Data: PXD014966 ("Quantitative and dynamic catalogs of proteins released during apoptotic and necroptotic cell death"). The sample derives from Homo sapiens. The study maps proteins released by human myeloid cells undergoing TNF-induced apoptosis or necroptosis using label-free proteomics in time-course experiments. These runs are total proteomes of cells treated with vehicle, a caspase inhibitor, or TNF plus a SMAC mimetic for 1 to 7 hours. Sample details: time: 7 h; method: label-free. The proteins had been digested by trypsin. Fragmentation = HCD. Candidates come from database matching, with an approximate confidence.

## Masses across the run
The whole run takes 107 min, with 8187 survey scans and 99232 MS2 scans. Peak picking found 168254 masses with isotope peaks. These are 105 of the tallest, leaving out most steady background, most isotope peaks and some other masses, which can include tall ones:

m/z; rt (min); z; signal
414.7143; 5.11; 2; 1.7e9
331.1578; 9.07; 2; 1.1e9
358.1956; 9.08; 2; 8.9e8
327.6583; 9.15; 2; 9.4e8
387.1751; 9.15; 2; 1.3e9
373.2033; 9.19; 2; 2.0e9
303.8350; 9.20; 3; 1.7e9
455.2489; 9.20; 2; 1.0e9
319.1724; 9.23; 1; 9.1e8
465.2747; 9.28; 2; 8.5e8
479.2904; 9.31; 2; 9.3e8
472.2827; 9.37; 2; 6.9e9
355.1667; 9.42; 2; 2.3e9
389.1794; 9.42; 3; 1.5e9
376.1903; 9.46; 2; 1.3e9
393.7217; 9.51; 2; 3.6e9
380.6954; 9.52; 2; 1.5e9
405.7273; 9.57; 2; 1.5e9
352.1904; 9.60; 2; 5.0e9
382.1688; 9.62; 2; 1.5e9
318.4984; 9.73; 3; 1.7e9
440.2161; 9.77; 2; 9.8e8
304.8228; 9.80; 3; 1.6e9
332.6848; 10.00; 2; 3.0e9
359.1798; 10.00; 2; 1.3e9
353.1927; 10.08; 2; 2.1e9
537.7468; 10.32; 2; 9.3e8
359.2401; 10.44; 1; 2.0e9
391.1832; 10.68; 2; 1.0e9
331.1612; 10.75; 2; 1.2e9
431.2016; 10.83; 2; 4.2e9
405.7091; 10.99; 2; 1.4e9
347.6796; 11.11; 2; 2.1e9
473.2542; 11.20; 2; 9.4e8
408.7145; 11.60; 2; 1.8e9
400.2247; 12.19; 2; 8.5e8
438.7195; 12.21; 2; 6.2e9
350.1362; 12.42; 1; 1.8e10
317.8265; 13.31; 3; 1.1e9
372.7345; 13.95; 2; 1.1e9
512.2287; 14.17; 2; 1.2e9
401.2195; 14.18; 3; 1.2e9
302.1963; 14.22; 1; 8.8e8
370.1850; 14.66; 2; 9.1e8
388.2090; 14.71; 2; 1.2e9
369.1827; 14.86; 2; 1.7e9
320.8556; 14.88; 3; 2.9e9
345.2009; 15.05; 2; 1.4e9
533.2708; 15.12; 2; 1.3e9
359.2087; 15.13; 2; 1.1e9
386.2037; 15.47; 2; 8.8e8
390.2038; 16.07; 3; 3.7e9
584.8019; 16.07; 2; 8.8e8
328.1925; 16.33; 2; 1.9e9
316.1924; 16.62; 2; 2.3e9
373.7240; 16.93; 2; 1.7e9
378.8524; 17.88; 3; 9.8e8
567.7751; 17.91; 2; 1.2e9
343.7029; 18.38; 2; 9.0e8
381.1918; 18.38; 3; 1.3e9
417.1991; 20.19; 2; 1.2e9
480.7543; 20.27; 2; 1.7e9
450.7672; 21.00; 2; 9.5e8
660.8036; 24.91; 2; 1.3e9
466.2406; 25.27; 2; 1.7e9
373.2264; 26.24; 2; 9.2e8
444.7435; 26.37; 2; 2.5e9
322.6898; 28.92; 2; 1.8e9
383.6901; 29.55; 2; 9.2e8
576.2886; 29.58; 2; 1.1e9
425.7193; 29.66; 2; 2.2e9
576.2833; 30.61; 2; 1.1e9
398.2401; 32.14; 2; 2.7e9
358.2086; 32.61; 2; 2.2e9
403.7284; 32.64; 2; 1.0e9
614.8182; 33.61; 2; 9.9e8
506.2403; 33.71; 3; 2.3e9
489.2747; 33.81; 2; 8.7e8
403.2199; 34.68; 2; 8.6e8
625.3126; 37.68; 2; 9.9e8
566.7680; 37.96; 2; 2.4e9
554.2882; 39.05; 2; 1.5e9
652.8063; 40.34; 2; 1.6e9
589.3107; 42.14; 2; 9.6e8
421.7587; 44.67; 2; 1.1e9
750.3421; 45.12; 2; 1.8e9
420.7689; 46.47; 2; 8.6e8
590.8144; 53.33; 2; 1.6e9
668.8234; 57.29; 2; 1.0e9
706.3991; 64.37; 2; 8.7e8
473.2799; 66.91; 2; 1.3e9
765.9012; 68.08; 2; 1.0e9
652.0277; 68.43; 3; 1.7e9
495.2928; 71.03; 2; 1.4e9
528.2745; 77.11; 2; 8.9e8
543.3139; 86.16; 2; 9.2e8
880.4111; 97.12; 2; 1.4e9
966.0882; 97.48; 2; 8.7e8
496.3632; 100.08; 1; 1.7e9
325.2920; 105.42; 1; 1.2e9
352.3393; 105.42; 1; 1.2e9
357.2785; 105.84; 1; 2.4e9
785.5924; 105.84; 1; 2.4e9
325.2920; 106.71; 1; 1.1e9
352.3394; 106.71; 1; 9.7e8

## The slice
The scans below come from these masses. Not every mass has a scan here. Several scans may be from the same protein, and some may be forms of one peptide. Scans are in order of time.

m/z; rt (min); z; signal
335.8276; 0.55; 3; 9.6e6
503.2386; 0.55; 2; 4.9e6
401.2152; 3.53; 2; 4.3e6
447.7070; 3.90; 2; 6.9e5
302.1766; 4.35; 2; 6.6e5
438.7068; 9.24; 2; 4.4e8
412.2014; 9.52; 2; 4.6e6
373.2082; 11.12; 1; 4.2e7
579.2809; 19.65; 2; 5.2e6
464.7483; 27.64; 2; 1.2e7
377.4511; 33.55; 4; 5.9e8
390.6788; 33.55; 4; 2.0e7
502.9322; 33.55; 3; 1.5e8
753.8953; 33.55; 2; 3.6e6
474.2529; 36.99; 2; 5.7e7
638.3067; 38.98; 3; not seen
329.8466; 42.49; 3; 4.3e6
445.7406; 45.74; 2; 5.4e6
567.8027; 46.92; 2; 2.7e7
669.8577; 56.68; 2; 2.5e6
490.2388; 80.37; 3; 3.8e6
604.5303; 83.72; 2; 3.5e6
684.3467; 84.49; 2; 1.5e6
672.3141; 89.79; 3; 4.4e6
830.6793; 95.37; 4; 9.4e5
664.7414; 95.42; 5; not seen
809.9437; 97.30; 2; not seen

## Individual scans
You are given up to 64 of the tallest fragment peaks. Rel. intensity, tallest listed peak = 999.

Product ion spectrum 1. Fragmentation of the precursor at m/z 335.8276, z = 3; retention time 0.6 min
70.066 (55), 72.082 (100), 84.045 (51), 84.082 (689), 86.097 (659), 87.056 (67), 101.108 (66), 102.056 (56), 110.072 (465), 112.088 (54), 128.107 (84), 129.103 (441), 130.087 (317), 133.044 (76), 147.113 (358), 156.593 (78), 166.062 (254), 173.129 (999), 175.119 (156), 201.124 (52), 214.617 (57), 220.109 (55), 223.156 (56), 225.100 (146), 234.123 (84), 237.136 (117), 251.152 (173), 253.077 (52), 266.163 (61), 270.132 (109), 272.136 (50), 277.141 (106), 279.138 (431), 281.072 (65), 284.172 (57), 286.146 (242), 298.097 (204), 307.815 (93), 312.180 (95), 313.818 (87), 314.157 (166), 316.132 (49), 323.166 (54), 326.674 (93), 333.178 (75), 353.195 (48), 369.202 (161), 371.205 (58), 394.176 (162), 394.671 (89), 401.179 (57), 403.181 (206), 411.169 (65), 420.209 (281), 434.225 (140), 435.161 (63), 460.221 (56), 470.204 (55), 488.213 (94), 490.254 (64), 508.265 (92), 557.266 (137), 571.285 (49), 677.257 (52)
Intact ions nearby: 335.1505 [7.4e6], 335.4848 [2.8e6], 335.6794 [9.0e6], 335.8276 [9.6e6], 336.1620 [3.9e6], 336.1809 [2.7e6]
Match: SIC(+57.02)HHSHK
Probability: 99%
Other candidates: nothing close
Assignments: [(147.113, "y1+"), (284.172, "y2+"), (371.205, "y3+"), (508.265, "y4+"), (323.166, "y5++"), (403.181, "y6++"), (201.124, "b2+"), (129.103, "y1-H2O+"), (130.087, "y1-NH3+"), (266.163, "y2-H2O+"), (353.195, "y3-H2O+"), (490.254, "y4-H2O+"), (314.157, "y5-H2O++"), (394.176, "y6-H2O++"), (394.671, "y6-NH3++"), (173.129, "a2+"), (84.082, "imm. K-NH3"), (86.097, "imm. L/I"), (101.108, "imm. K"), (110.072, "imm. H"), (133.044, "imm. C(cam)")]

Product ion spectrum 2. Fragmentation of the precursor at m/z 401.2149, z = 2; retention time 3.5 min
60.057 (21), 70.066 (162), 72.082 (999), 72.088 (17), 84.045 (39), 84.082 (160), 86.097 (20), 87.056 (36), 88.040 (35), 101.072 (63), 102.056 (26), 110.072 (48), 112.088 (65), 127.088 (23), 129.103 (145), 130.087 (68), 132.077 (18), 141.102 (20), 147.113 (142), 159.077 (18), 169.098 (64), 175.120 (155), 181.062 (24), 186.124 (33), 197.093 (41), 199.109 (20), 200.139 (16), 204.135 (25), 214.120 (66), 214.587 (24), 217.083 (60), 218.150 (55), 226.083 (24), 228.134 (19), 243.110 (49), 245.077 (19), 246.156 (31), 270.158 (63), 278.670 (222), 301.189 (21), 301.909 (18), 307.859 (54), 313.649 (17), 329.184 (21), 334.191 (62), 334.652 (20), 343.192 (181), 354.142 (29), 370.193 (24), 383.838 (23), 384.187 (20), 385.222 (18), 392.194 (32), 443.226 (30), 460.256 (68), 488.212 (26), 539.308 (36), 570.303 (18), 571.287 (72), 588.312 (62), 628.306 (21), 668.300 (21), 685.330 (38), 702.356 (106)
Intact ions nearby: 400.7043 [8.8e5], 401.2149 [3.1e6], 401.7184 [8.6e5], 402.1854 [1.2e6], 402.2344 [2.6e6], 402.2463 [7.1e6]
Match: VNQNQAK
Probability: 98%
Other candidates: nothing close
Assignments: [(147.113, "y1+"), (218.150, "y2+"), (460.256, "y4+"), (588.312, "y5+"), (702.356, "y6+"), (214.120, "b2+"), (129.103, "y1-H2O+"), (130.087, "y1-NH3+"), (200.139, "y2-H2O+"), (329.184, "y3-NH3+"), (443.226, "y4-NH3+"), (571.287, "y5-NH3+"), (685.330, "y6-NH3+"), (197.093, "b2-NH3+"), (186.124, "a2+"), (243.110, "internal NQ"), (72.082, "imm. V"), (84.045, "imm. Q-NH3"), (84.082, "imm. K-NH3"), (87.056, "imm. N"), (101.072, "imm. Q")]

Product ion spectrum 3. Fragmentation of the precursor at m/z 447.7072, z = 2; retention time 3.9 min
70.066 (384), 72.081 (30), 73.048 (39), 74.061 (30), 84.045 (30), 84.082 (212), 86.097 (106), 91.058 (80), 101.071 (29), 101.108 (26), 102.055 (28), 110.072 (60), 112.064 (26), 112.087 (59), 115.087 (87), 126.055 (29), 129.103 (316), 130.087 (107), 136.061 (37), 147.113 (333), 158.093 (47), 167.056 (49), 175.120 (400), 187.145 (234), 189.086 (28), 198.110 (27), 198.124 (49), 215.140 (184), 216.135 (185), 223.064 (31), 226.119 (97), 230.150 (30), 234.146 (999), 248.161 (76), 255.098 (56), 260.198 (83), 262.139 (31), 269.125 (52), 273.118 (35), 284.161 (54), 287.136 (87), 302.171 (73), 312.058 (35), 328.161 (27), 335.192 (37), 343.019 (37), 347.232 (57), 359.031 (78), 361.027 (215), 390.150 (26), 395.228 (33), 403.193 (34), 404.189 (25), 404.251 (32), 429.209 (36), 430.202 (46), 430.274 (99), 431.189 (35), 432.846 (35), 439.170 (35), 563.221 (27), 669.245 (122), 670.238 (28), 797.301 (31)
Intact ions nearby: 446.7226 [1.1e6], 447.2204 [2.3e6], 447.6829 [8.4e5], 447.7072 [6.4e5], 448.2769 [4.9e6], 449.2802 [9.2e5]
Match: (-17.03)-QQHGEANK
Probability: 90%
Other candidates: nothing close
Assignments: [(147.113, "y1+"), (328.161, "y6++"), (563.221, "b5+"), (129.103, "y1-H2O+"), (130.087, "y1-NH3+"), (84.045, "a1+"), (84.082, "imm. K-NH3"), (101.071, "imm. Q"), (101.108, "imm. K"), (102.055, "imm. E"), (110.072, "imm. H")]

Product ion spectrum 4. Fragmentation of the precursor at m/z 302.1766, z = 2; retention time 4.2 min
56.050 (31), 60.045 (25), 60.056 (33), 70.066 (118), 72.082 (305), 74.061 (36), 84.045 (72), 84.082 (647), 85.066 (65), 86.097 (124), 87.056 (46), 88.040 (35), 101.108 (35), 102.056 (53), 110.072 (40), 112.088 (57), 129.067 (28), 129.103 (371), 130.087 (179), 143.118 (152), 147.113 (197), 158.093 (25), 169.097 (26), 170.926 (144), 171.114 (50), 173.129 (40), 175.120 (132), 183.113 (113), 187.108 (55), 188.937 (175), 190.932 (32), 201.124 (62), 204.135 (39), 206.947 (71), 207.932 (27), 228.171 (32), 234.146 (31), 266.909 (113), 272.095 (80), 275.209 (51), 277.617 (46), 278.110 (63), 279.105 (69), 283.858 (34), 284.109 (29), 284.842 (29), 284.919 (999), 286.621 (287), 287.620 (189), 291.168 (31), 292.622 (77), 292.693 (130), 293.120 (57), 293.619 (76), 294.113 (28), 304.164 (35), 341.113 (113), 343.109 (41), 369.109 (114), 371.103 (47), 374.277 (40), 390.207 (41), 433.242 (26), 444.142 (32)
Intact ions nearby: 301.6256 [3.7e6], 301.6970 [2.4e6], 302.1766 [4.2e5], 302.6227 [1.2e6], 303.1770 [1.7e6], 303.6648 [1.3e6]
Match: IGAGASK
Probability: 75%
Other candidates: other, 25%
Assignments: [(147.113, "y1+"), (234.146, "y2+"), (433.242, "y5+"), (171.114, "b2+"), (129.103, "y1-H2O+"), (130.087, "y1-NH3+"), (143.118, "a2+"), (60.045, "imm. S"), (84.082, "imm. K-NH3"), (86.097, "imm. L/I"), (101.108, "imm. K")]

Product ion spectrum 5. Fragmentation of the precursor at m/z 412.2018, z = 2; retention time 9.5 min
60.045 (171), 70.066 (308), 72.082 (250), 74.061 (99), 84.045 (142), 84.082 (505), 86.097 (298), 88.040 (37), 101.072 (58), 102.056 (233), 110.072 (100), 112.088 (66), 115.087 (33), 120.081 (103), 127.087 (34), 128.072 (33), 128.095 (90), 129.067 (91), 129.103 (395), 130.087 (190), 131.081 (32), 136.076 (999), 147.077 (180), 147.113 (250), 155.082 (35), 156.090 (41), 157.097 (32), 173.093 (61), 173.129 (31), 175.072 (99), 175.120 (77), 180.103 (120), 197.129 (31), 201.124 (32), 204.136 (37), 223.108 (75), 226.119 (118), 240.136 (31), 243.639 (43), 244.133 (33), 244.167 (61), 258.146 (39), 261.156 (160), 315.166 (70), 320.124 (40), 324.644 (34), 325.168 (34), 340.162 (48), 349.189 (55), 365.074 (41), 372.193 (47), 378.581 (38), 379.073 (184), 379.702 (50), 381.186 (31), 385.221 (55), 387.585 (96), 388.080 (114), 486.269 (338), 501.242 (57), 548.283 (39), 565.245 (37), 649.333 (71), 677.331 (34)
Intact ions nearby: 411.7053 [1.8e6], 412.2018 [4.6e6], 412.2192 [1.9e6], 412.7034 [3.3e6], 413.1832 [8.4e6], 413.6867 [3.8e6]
Match: SSYPQNK
Probability: 90%
Other candidates: nothing close
Assignments: [(147.113, "y1+"), (261.156, "y2+"), (486.269, "y4+"), (243.639, "y4++"), (649.333, "y5+"), (325.168, "y5++"), (175.072, "b2+"), (129.103, "y1-H2O+"), (130.087, "y1-NH3+"), (244.133, "y2-NH3+"), (372.193, "y3-NH3+"), (320.124, "b3-H2O+"), (60.045, "a1+"), (147.077, "a2+"), (226.119, "internal PQ"), (340.162, "internal PQN"), (70.066, "imm. P"), (84.045, "imm. Q-NH3"), (84.082, "imm. K-NH3"), (101.072, "imm. Q"), (136.076, "imm. Y")]

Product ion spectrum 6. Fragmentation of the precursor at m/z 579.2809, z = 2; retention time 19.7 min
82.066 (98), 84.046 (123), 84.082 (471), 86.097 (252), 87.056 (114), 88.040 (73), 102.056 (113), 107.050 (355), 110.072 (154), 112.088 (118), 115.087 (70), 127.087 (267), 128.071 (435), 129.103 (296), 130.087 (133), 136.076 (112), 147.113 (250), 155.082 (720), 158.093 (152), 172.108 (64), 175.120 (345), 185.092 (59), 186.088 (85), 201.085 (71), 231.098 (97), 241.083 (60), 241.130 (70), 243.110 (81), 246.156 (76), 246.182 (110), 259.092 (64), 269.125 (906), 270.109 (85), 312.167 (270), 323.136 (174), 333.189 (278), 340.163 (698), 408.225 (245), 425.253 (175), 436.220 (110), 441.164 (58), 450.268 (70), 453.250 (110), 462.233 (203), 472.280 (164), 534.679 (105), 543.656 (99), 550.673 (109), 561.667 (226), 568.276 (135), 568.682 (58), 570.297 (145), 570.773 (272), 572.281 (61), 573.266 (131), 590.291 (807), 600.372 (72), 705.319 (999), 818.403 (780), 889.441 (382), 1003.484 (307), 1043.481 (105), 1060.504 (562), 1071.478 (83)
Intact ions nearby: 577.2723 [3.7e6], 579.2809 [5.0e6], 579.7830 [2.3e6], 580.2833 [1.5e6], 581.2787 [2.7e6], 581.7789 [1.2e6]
Match: PGNALDQESAR
Probability: 99%
Other candidates: nothing close
Assignments: [(175.120, "y1+"), (246.156, "y2+"), (333.189, "y3+"), (462.233, "y4+"), (590.291, "y5+"), (705.319, "y6+"), (818.403, "y7+"), (889.441, "y8+"), (1003.484, "y9+"), (1060.504, "y10+"), (155.082, "b2+"), (269.125, "b3+"), (340.163, "b4+"), (453.250, "b5+"), (568.276, "b6+"), (158.093, "y1-NH3+"), (572.281, "y5-H2O+"), (573.266, "y5-NH3+"), (1043.481, "y10-NH3+"), (323.136, "b4-NH3+"), (436.220, "b5-NH3+"), (127.087, "a2+"), (241.130, "a3+"), (312.167, "a4+"), (425.253, "a5+"), (570.773, "parent-NH3++"), (186.088, "internal NA"), (243.110, "internal GNA"), (84.046, "imm. E-H2O"), (86.097, "imm. L/I"), (87.056, "imm. N"), (88.040, "imm. D"), (102.056, "imm. E"), (112.088, "imm. R-NH3")]

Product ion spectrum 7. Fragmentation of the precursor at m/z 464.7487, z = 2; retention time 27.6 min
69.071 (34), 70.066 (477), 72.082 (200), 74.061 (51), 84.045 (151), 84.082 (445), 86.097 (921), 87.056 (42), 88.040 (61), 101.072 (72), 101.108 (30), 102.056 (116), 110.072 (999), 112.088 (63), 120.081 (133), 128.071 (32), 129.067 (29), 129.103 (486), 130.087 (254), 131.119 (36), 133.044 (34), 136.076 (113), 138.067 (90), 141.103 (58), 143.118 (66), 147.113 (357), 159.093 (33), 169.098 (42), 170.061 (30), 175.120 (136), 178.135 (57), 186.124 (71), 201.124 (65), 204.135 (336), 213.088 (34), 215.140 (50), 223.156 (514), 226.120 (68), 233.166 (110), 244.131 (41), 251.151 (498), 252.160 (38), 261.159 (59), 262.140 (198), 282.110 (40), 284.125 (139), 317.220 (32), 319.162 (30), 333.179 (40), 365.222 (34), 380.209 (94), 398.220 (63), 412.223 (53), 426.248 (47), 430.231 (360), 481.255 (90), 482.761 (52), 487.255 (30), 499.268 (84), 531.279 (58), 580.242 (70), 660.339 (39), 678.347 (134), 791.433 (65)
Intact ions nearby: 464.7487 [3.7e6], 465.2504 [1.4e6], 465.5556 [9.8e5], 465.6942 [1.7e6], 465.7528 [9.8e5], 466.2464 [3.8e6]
Match: HLFTPADK
Probability: 99%
Other candidates: nothing close
Assignments: [(147.113, "y1+"), (262.140, "y2+"), (333.179, "y3+"), (430.231, "y4+"), (531.279, "y5+"), (678.347, "y6+"), (791.433, "y7+"), (251.151, "b2+"), (398.220, "b3+"), (499.268, "b4+"), (129.103, "y1-H2O+"), (130.087, "y1-NH3+"), (244.131, "y2-H2O+"), (412.223, "y4-H2O+"), (660.339, "y6-H2O+"), (380.209, "b3-H2O+"), (481.255, "b4-H2O+"), (223.156, "a2+"), (141.103, "internal PA-CO"), (169.098, "internal PA"), (233.166, "internal LF-CO"), (261.159, "internal LF"), (284.125, "internal PAD"), (70.066, "imm. P"), (74.061, "imm. T"), (84.082, "imm. K-NH3"), (86.097, "imm. L/I"), (88.040, "imm. D"), (101.108, "imm. K"), (110.072, "imm. H"), (120.081, "imm. F")]

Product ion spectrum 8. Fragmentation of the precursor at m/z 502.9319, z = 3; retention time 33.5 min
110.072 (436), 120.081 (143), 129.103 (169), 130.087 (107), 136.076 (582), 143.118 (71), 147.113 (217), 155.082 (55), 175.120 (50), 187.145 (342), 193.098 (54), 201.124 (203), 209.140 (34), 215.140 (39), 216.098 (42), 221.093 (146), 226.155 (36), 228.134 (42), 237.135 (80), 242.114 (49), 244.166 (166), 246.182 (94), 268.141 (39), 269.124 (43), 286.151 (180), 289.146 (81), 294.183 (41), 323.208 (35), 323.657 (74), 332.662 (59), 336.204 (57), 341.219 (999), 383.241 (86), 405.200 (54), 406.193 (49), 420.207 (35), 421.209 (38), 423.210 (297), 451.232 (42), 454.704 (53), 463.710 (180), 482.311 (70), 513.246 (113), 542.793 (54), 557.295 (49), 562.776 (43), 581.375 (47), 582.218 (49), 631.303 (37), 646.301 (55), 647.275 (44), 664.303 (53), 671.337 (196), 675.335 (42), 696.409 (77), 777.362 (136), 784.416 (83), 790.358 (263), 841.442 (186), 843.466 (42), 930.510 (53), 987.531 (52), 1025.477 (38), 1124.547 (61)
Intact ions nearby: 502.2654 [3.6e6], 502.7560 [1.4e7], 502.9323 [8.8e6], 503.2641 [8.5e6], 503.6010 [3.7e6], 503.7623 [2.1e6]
Match: ERHPGSFDVVHVK
Probability: 99%
Other candidates: nothing close
Assignments: [(147.113, "y1+"), (246.182, "y2+"), (383.241, "y3+"), (482.311, "y4+"), (581.375, "y5+"), (696.409, "y6+"), (843.466, "y7+"), (930.510, "y8+"), (987.531, "y9+"), (542.793, "y10++"), (286.151, "b2+"), (423.210, "b3+"), (289.146, "b5++"), (664.303, "b6+"), (332.662, "b6++"), (406.193, "b7++"), (463.710, "b8++"), (1025.477, "b9+"), (513.246, "b9++"), (1124.547, "b10+"), (562.776, "b10++"), (631.303, "b11++"), (129.103, "y1-H2O+"), (130.087, "y1-NH3+"), (268.141, "b2-H2O+"), (269.124, "b2-NH3+"), (405.200, "b3-H2O+"), (646.301, "b6-H2O+"), (323.657, "b6-H2O++"), (454.704, "b8-H2O++"), (155.082, "internal PG"), (209.140, "internal VH-CO"), (237.135, "internal VH"), (242.114, "internal PGS"), (336.204, "internal VVH"), (451.232, "internal DVVH"), (110.072, "imm. H"), (120.081, "imm. F")]

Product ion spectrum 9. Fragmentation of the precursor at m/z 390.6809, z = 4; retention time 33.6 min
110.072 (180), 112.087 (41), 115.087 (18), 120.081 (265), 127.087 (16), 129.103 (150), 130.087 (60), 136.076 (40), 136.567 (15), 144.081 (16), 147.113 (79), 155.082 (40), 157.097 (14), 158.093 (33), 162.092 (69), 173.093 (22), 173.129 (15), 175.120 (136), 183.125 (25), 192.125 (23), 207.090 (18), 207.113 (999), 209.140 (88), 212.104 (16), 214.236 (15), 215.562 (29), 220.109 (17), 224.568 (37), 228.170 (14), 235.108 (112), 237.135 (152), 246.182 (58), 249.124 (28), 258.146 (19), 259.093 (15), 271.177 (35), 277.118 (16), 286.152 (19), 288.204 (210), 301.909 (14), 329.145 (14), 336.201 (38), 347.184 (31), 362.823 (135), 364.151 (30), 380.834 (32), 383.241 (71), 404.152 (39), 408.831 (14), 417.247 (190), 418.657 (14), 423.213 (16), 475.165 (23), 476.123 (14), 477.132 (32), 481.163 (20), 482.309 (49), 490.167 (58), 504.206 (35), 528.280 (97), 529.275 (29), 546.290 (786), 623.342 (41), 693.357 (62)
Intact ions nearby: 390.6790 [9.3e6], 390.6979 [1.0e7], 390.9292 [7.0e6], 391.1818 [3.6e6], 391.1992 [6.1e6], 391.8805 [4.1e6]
Match: ERHPGSFDVVHVK + an iron(III) ion in place of three protons (+52.911 Da) (site open)
Probability: 40%
Other candidates: other, 60%
Assignments: [(147.113, "y1+"), (246.182, "y2+"), (383.241, "y3+"), (192.125, "y3++"), (482.309, "y4+"), (476.123, "b3+"), (490.167, "b8++"), (129.103, "y1-H2O+"), (130.087, "y1-NH3+"), (228.170, "y2-H2O+"), (481.163, "b8-H2O++"), (110.072, "imm. H"), (112.087, "imm. R-NH3"), (120.081, "imm. F")]

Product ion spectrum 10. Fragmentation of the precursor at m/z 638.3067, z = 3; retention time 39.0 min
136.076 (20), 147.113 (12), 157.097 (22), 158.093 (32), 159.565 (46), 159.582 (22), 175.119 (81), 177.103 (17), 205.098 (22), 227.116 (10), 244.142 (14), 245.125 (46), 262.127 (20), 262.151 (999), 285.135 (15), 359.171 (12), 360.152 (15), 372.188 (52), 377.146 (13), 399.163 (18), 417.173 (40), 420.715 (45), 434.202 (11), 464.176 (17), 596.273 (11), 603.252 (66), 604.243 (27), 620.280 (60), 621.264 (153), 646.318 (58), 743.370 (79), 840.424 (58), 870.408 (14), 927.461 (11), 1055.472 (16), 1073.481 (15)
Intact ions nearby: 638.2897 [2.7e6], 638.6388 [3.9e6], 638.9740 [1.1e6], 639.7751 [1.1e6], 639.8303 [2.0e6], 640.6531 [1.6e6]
Match: GVNTVFHC(+57.02)ASPPPSSNNK
Probability: 90%
Other candidates: nothing close
Assignments: [(147.113, "y1+"), (646.318, "y6+"), (743.370, "y7+"), (840.424, "y8+"), (420.715, "y8++"), (927.461, "y9+"), (157.097, "b2+"), (372.188, "b4+"), (1073.481, "b10+"), (1055.472, "b10-H2O+")]

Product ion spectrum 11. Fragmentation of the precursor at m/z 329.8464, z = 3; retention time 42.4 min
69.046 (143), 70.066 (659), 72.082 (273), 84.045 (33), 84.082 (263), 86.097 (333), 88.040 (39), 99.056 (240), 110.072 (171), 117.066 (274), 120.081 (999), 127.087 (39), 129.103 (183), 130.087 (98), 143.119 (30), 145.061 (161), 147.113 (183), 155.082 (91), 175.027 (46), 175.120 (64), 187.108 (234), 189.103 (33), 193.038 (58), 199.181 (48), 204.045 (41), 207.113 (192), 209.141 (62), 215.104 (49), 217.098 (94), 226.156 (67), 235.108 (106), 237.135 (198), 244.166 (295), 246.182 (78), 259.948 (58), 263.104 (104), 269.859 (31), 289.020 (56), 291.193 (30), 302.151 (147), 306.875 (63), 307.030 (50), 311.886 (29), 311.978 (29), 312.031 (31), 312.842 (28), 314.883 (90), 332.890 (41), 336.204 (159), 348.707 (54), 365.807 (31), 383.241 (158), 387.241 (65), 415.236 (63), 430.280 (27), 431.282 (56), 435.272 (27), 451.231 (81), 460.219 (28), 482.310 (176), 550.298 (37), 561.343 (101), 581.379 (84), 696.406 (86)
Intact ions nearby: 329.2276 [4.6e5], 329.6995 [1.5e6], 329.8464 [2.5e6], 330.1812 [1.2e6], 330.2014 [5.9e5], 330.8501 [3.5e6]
Relative to scan 8, the neutral mass is about 519.26 Da lighter. Recurring here: scan 8's y1+, y2+, y3+, y4+, y5+ and y6+.
Match: GSFDVVHVK
Probability: 99%
Other candidates: nothing close
Assignments: [(147.113, "y1+"), (246.182, "y2+"), (383.241, "y3+"), (482.310, "y4+"), (581.379, "y5+"), (291.193, "y5++"), (696.406, "y6+"), (348.707, "y6++"), (145.061, "b2+"), (129.103, "y1-H2O+"), (130.087, "y1-NH3+"), (117.066, "a2+"), (336.204, "internal VVH"), (435.272, "internal VVHV"), (451.231, "internal DVVH"), (72.082, "imm. V"), (84.082, "imm. K-NH3"), (88.040, "imm. D"), (110.072, "imm. H"), (120.081, "imm. F")]

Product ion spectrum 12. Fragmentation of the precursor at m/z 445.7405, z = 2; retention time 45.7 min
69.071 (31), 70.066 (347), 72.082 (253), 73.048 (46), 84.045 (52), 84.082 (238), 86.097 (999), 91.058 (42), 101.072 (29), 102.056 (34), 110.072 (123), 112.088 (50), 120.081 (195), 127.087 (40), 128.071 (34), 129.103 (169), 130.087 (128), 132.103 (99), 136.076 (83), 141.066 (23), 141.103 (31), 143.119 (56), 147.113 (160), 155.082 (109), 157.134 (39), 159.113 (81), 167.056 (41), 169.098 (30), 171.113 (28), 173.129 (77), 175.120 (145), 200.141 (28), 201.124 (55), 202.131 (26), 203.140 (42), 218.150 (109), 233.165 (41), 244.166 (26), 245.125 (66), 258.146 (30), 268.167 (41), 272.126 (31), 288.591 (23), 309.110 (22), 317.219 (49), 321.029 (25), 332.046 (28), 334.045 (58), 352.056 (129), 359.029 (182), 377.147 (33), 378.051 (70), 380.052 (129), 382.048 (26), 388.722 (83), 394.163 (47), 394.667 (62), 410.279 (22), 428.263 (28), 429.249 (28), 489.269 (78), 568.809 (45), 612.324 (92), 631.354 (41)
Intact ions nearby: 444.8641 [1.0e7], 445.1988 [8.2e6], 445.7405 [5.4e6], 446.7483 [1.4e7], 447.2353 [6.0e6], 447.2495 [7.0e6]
Match: unidentified

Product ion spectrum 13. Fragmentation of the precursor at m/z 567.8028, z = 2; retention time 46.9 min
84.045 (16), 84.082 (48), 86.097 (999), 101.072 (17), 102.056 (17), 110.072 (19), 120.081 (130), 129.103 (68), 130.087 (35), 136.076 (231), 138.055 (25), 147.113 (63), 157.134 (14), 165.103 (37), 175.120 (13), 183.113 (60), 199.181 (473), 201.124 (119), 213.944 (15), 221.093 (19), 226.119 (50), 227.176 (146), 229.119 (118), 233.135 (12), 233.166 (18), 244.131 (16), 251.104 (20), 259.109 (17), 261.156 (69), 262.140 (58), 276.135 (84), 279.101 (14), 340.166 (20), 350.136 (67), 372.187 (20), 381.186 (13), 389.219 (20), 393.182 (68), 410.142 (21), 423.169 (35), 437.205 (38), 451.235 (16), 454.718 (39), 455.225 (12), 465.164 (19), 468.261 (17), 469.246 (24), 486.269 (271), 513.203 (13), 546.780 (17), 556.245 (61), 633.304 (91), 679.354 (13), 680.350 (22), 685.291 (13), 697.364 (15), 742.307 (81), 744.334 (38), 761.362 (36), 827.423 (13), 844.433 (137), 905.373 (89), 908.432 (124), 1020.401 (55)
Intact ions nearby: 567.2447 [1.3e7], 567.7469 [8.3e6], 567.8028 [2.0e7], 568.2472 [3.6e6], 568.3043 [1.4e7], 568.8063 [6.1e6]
Match: LIFQM(+15.99)PQNK
Probability: 99%
Other candidates: nothing close
Assignments: [(147.113, "y1+"), (261.156, "y2+"), (389.219, "y3+"), (486.269, "y4+"), (633.304, "y5+"), (761.362, "y6+"), (381.186, "y6++"), (908.432, "y7+"), (454.718, "y7++"), (227.176, "b2+"), (129.103, "y1-H2O+"), (130.087, "y1-NH3+"), (244.131, "y2-NH3+"), (372.187, "y3-NH3+"), (468.261, "y4-H2O+"), (469.246, "y4-NH3+"), (697.364, "y6-CH4SO+"), (744.334, "y6-NH3+"), (844.433, "y7-CH4SO+"), (199.181, "a2+"), (226.119, "internal PQ"), (276.135, "internal FQ"), (423.169, "internal FQM(+15.99)"), (84.045, "imm. Q-NH3"), (84.082, "imm. K-NH3"), (86.097, "imm. L/I"), (101.072, "imm. Q"), (120.081, "imm. F")]
Apparently also in the isolation window: IDYGEYMDK, 2+, precursor 567.24. Ions: b2+ 229.119, y2+ 262.140, y3+ 393.182, y4+ 556.245, y5+ 685.291, y6+ 742.307, y7+ 905.373, y8+ 1020.401

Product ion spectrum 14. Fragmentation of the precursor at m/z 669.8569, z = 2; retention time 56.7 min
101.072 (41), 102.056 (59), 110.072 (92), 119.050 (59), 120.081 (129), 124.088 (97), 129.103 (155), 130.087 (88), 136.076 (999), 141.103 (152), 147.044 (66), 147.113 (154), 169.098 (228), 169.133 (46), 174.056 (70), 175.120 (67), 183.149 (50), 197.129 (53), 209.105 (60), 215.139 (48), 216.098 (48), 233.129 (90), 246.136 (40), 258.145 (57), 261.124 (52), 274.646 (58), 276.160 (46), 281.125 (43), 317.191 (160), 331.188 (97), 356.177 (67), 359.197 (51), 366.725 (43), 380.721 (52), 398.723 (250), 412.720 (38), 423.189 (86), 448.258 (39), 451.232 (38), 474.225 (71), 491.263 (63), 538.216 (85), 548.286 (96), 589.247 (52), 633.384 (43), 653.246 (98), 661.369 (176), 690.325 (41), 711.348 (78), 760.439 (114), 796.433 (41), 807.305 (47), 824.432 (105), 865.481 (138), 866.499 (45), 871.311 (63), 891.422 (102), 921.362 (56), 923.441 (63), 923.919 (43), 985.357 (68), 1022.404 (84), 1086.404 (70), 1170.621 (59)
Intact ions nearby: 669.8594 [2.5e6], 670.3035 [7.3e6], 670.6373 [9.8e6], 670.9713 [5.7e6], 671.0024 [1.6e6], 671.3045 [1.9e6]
Match: PAFGTPLEEHLK
Probability: 60%
Other candidates: other, 40%
Assignments: [(147.113, "y1+"), (865.481, "y7+"), (1170.621, "y10+"), (169.098, "b2+"), (129.103, "y1-H2O+"), (130.087, "y1-NH3+"), (141.103, "a2+"), (102.056, "imm. E"), (110.072, "imm. H"), (120.081, "imm. F")]

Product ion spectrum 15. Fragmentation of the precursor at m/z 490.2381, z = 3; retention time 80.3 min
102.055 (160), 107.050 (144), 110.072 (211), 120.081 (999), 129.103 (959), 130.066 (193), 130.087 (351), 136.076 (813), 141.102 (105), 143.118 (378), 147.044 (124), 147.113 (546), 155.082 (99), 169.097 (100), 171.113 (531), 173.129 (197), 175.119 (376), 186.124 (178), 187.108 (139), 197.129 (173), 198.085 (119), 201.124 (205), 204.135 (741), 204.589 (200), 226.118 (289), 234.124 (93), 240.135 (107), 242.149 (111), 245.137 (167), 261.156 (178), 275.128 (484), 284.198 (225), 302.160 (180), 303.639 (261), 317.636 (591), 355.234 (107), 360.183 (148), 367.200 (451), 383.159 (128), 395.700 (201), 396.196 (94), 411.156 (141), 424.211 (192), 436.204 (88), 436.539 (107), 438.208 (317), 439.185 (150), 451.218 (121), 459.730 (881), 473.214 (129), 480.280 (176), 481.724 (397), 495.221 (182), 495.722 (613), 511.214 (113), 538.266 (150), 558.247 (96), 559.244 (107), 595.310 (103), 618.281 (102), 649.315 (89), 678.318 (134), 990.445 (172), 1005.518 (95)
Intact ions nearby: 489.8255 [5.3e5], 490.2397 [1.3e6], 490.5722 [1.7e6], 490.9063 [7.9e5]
Match: LGLAPQIQDLYGK, carrying an iron(III) ion in place of three protons (+52.911 Da) at an undetermined site
Probability: 90%
Other candidates: nothing close
Assignments: [(147.113, "y1+"), (204.135, "y2+"), (367.200, "y3+"), (480.280, "y4+"), (678.318, "y12++"), (171.113, "b2+"), (284.198, "b3+"), (355.234, "b4+"), (129.103, "y1-H2O+"), (130.087, "y1-NH3+"), (186.124, "y2-H2O+"), (187.108, "y2-NH3+"), (143.118, "a2+"), (242.149, "internal GLA"), (136.076, "imm. Y")]

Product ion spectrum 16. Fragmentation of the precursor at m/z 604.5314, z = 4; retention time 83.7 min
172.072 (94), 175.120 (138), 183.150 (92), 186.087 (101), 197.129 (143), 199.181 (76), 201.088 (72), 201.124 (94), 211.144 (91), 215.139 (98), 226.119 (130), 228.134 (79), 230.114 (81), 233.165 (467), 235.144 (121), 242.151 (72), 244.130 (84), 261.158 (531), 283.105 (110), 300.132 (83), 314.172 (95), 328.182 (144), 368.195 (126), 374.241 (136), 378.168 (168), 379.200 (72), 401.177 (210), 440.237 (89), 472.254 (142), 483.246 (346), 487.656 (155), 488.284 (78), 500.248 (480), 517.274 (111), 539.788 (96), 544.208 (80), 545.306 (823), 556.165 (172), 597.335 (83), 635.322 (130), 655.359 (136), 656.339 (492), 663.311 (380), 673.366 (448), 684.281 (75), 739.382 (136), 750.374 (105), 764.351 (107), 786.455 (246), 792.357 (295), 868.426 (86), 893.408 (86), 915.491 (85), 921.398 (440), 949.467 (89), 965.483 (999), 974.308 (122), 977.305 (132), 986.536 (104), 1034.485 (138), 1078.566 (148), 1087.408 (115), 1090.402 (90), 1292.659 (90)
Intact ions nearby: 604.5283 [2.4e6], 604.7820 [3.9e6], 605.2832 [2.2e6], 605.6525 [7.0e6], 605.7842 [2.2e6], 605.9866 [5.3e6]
Match: ERDVYEELLTQAEIQGNINK and an iron(III) ion in place of three protons (+52.911 Da), position not fixed by the fragments
Probability: 90%
Other candidates: nothing close
Assignments: [(261.158, "y2+"), (374.241, "y3+"), (488.284, "y4+"), (545.306, "y5+"), (673.366, "y6+"), (786.455, "y7+"), (915.491, "y8+"), (986.536, "y9+"), (401.177, "b3+"), (500.248, "b4+"), (663.311, "b5+"), (974.308, "b7+"), (487.656, "b7++"), (1087.408, "b8+"), (544.208, "b8++"), (244.130, "y2-NH3+"), (656.339, "y6-NH3+"), (472.254, "a4+"), (300.132, "internal QGN"), (314.172, "internal AEI"), (378.168, "internal DVY")]

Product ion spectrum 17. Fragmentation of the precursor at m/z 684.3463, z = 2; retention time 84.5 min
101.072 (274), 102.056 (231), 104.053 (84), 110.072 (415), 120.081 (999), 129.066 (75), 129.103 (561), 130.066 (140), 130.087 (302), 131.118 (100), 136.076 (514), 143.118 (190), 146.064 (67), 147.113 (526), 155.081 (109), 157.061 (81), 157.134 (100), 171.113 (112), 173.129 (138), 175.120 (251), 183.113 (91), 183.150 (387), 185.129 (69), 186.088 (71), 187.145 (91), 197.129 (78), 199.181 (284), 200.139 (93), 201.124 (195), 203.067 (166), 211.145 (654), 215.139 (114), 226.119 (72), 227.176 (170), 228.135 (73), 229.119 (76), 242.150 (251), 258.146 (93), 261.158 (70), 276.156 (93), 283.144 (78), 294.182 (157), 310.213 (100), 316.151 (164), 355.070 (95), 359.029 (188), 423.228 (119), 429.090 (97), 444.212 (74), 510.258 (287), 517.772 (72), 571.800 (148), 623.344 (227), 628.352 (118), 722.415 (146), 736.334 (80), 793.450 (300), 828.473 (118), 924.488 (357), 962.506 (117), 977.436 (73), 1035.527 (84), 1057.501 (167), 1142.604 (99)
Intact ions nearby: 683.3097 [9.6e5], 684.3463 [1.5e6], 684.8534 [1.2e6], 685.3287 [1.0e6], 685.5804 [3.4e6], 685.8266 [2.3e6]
Match: SDLQMAVLSFEK
Probability: 99%
Other candidates: nothing close
Assignments: [(147.113, "y1+"), (276.156, "y2+"), (423.228, "y3+"), (510.258, "y4+"), (623.344, "y5+"), (722.415, "y6+"), (793.450, "y7+"), (924.488, "y8+"), (203.067, "b2+"), (316.151, "b3+"), (444.212, "b4+"), (129.103, "y1-H2O+"), (130.087, "y1-NH3+"), (258.146, "y2-H2O+"), (1035.527, "y9-NH3+"), (517.772, "y9-H2O++"), (101.072, "imm. Q"), (102.056, "imm. E"), (104.053, "imm. M"), (120.081, "imm. F")]

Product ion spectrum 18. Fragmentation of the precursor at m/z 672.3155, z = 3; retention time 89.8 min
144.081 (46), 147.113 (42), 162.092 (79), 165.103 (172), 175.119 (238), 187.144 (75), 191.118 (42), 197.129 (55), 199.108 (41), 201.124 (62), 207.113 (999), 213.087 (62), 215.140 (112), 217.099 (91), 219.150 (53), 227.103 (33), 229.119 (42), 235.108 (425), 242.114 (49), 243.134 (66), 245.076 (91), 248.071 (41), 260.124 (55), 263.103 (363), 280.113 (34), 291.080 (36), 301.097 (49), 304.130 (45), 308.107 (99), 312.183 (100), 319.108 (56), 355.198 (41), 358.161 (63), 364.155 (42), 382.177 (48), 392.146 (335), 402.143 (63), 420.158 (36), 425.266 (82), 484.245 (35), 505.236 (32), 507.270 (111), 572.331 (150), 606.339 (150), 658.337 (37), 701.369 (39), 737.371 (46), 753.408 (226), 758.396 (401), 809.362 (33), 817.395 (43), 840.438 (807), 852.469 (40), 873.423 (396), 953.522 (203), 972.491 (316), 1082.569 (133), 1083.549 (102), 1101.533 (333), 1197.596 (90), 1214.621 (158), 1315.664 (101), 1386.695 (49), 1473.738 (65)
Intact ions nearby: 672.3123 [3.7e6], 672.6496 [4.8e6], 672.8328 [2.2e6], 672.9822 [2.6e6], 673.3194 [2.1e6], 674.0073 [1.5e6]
Match: SFFC(+57.02)SATLEVDGEFLHR
Probability: 99%
Other candidates: nothing close
Assignments: [(175.119, "y1+"), (425.266, "y3+"), (572.331, "y4+"), (701.369, "y5+"), (758.396, "y6+"), (873.423, "y7+"), (972.491, "y8+"), (1101.533, "y9+"), (1214.621, "y10+"), (1315.664, "y11+"), (658.337, "y11++"), (1386.695, "y12+"), (1473.738, "y13+"), (737.371, "y13++"), (817.395, "y14++"), (235.108, "b2+"), (382.177, "b3+"), (1197.596, "y10-NH3+"), (217.099, "b2-H2O+"), (207.113, "a2+"), (187.144, "internal TL-CO"), (197.129, "internal TL-H2O"), (201.124, "internal EV-CO"), (215.140, "internal TL"), (229.119, "internal EV"), (242.114, "internal SAT-H2O"), (243.134, "internal LE"), (248.071, "internal C(+57.02)S"), (260.124, "internal SAT"), (280.113, "internal FC(+57.02)-CO"), (301.097, "internal C(+57.02)SA-H2O"), (308.107, "internal FC(+57.02)"), (319.108, "internal C(+57.02)SA"), (420.158, "internal C(+57.02)SAT")]

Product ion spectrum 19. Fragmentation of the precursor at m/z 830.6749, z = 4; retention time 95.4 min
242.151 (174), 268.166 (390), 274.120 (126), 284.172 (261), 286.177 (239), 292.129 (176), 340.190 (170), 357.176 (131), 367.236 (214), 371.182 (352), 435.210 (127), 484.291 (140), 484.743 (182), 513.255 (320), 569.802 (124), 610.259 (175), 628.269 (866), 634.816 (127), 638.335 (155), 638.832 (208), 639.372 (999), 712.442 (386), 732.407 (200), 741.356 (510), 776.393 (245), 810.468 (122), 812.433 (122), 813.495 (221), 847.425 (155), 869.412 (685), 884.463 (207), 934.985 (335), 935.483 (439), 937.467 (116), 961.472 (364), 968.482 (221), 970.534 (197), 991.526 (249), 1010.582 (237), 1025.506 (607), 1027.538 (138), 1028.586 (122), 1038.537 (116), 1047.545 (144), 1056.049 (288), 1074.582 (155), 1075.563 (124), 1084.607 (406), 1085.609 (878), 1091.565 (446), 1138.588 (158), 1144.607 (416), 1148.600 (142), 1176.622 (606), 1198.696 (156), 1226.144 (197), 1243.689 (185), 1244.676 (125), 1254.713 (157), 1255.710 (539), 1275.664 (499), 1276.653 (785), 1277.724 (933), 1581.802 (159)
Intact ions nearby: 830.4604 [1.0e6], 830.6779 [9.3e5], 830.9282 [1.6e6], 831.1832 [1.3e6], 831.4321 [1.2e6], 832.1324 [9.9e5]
Match: HTSTSNIQVGLAELTSVSNHVSSPFELSIHK
Probability: 99%
Other candidates: nothing close
Assignments: [(284.172, "y2+"), (484.291, "y4+"), (970.534, "y8+"), (1144.607, "y10+"), (1243.689, "y11+"), (1581.802, "y14+"), (884.463, "y16++"), (934.985, "y17++"), (991.526, "y18++"), (1056.049, "y19++"), (1091.565, "y20++"), (1176.622, "y22++"), (1226.144, "y23++"), (628.269, "b6+"), (741.356, "b7+"), (371.182, "b7++"), (869.412, "b8+"), (435.210, "b8++"), (968.482, "b9+"), (484.743, "b9++"), (1025.506, "b10+"), (513.255, "b10++"), (1138.588, "b11+"), (569.802, "b11++"), (1047.545, "y19-NH3++"), (610.259, "b6-H2O+"), (961.472, "b19-H2O++"), (242.151, "internal IQ"), (935.483, "y17++ isotope")]

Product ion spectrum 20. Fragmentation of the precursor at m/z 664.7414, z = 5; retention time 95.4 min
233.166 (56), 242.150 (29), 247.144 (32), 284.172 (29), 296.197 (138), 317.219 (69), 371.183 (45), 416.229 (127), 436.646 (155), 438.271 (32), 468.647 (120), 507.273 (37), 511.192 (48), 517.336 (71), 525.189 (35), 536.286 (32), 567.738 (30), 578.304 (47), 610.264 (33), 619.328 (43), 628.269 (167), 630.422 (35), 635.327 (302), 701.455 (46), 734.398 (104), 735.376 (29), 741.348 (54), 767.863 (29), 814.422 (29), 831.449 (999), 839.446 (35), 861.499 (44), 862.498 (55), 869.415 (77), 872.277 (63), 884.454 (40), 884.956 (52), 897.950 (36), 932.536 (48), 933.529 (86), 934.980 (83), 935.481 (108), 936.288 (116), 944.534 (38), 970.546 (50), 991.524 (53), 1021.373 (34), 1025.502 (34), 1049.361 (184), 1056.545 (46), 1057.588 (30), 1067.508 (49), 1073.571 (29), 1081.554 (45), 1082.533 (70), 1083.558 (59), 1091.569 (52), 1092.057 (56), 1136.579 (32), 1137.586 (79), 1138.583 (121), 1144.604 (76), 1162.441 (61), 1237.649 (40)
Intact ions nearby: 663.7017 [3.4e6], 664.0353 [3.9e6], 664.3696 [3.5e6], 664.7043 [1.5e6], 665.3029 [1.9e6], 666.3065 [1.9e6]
The same neutral mass as scan 19, in a different charge state and at about the same time. Recurring here: scan 19's b11+, y2+, y8+, y10+, y16++, y17++, y18++ and y20++.
Match: HTSTSNIQVGLAELTSVSNHVSSPFELSIHK
Probability: 90%
Other candidates: nothing close
Assignments: [(284.172, "y2+"), (970.546, "y8+"), (1144.604, "y10+"), (884.454, "y16++"), (934.980, "y17++"), (991.524, "y18++"), (1091.569, "y20++"), (628.269, "b6+"), (741.348, "b7+"), (371.183, "b7++"), (869.415, "b8+"), (1025.502, "b10+"), (1138.583, "b11+"), (610.264, "b6-H2O+"), (884.956, "y16++ isotope"), (935.481, "y17++ isotope")]
Apparently also in the isolation window: ITVVGVGQVGM(+15.99)AC(+57.02)AISILGK, 3+, precursor 663.70. Ions: y3+ 317.219, y5+ 517.336, y6+ 630.422, y7+ 701.455, y11+ 1136.579

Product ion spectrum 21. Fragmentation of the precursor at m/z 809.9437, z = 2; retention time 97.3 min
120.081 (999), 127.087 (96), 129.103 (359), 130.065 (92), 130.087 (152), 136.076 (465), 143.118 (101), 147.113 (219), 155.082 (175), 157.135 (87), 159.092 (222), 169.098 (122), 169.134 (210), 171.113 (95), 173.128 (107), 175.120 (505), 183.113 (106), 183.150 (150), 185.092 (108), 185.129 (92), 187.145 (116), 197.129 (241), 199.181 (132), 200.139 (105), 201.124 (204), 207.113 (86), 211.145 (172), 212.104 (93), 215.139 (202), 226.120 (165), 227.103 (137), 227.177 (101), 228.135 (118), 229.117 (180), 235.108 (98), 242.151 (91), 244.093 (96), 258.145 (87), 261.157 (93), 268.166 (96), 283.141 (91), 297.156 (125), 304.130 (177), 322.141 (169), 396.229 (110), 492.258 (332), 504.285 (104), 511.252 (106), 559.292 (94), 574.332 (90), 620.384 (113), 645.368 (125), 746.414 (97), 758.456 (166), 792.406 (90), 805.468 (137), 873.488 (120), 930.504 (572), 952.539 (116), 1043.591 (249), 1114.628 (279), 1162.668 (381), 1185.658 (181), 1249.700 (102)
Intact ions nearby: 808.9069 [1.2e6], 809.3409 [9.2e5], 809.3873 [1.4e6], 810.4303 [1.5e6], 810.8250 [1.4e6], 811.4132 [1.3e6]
Match: none found

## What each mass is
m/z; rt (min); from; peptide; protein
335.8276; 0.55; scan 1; SIC(+57.02)HHSHK; ARHGAP17
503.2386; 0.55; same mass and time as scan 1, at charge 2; SIC(+57.02)HHSHK; ARHGAP17
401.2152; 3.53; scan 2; VNQNQAK; NSDHL
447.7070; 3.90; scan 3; (-17.03)-QQHGEANK; BCAS2
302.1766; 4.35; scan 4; IGAGASK (uncertain); ARHGAP17, if the peptide is right
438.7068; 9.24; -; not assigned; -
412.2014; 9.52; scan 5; SSYPQNK; NUP37
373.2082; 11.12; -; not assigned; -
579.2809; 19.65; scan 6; PGNALDQESAR; DIS3
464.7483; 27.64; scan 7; HLFTPADK; DIS3
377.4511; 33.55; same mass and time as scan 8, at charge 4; ERHPGSFDVVHVK; RPS4X (or a close relative)
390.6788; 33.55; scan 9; ERHPGSFDVVHVK and an iron(III) ion in place of three protons (+52.911 Da), position not fixed by the fragments (only a guess); RPS4X (or a close relative), if the peptide is right
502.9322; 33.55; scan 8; ERHPGSFDVVHVK; RPS4X (or a close relative)
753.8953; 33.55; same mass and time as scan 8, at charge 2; ERHPGSFDVVHVK; RPS4X (or a close relative)
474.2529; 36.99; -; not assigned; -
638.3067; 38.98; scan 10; GVNTVFHC(+57.02)ASPPPSSNNK; NSDHL
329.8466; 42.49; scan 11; GSFDVVHVK; RPS4X (or a close relative)
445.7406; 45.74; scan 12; not assigned; -
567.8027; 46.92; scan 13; LIFQM(+15.99)PQNK; IQGAP1 (or a close relative)
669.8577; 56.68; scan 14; PAFGTPLEEHLK (uncertain); ARHGAP17, if the peptide is right
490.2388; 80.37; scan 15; LGLAPQIQDLYGK plus an iron(III) ion in place of three protons (+52.911 Da), site not determined; IQGAP1
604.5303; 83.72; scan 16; ERDVYEELLTQAEIQGNINK plus an iron(III) ion in place of three protons (+52.911 Da), site not determined; IQGAP1
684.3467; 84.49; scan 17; SDLQMAVLSFEK; UBA6
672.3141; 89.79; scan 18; SFFC(+57.02)SATLEVDGEFLHR; ICAM3
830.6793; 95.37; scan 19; HTSTSNIQVGLAELTSVSNHVSSPFELSIHK; LUZP1
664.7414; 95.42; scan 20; HTSTSNIQVGLAELTSVSNHVSSPFELSIHK; LUZP1
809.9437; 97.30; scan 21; not assigned; -

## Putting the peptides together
- Scans 2 and 10: 2 peptides of Sterol-4-alpha-carboxylate 3-dehydrogenase, decarboxylating (NSDHL, Q15738). These scans cover residues 32-38 and 97-114 of its 373 residues.
- Scans 6 and 7: 2 peptides of Exosome complex exonuclease RRP44 (DIS3, Q9Y2L1). These scans cover residues 371-378 and 515-525 of its 958 residues.
- Scans 8 and 11: 2 peptides of Small ribosomal subunit protein eS4, X isoform (RPS4X, P62701). These scans cover residues 199-211 of its 263 residues. Each could also come from a close relative. Scan 9 may belong here too.
- Scans 13, 15 and 16: 3 peptides of Ras GTPase-activating-like protein IQGAP1 (IQGAP1, P46940). These scans cover residues 162-174, 283-302 and 989-997 of its 1657 residues. 1 of the peptides could also come from a close relative.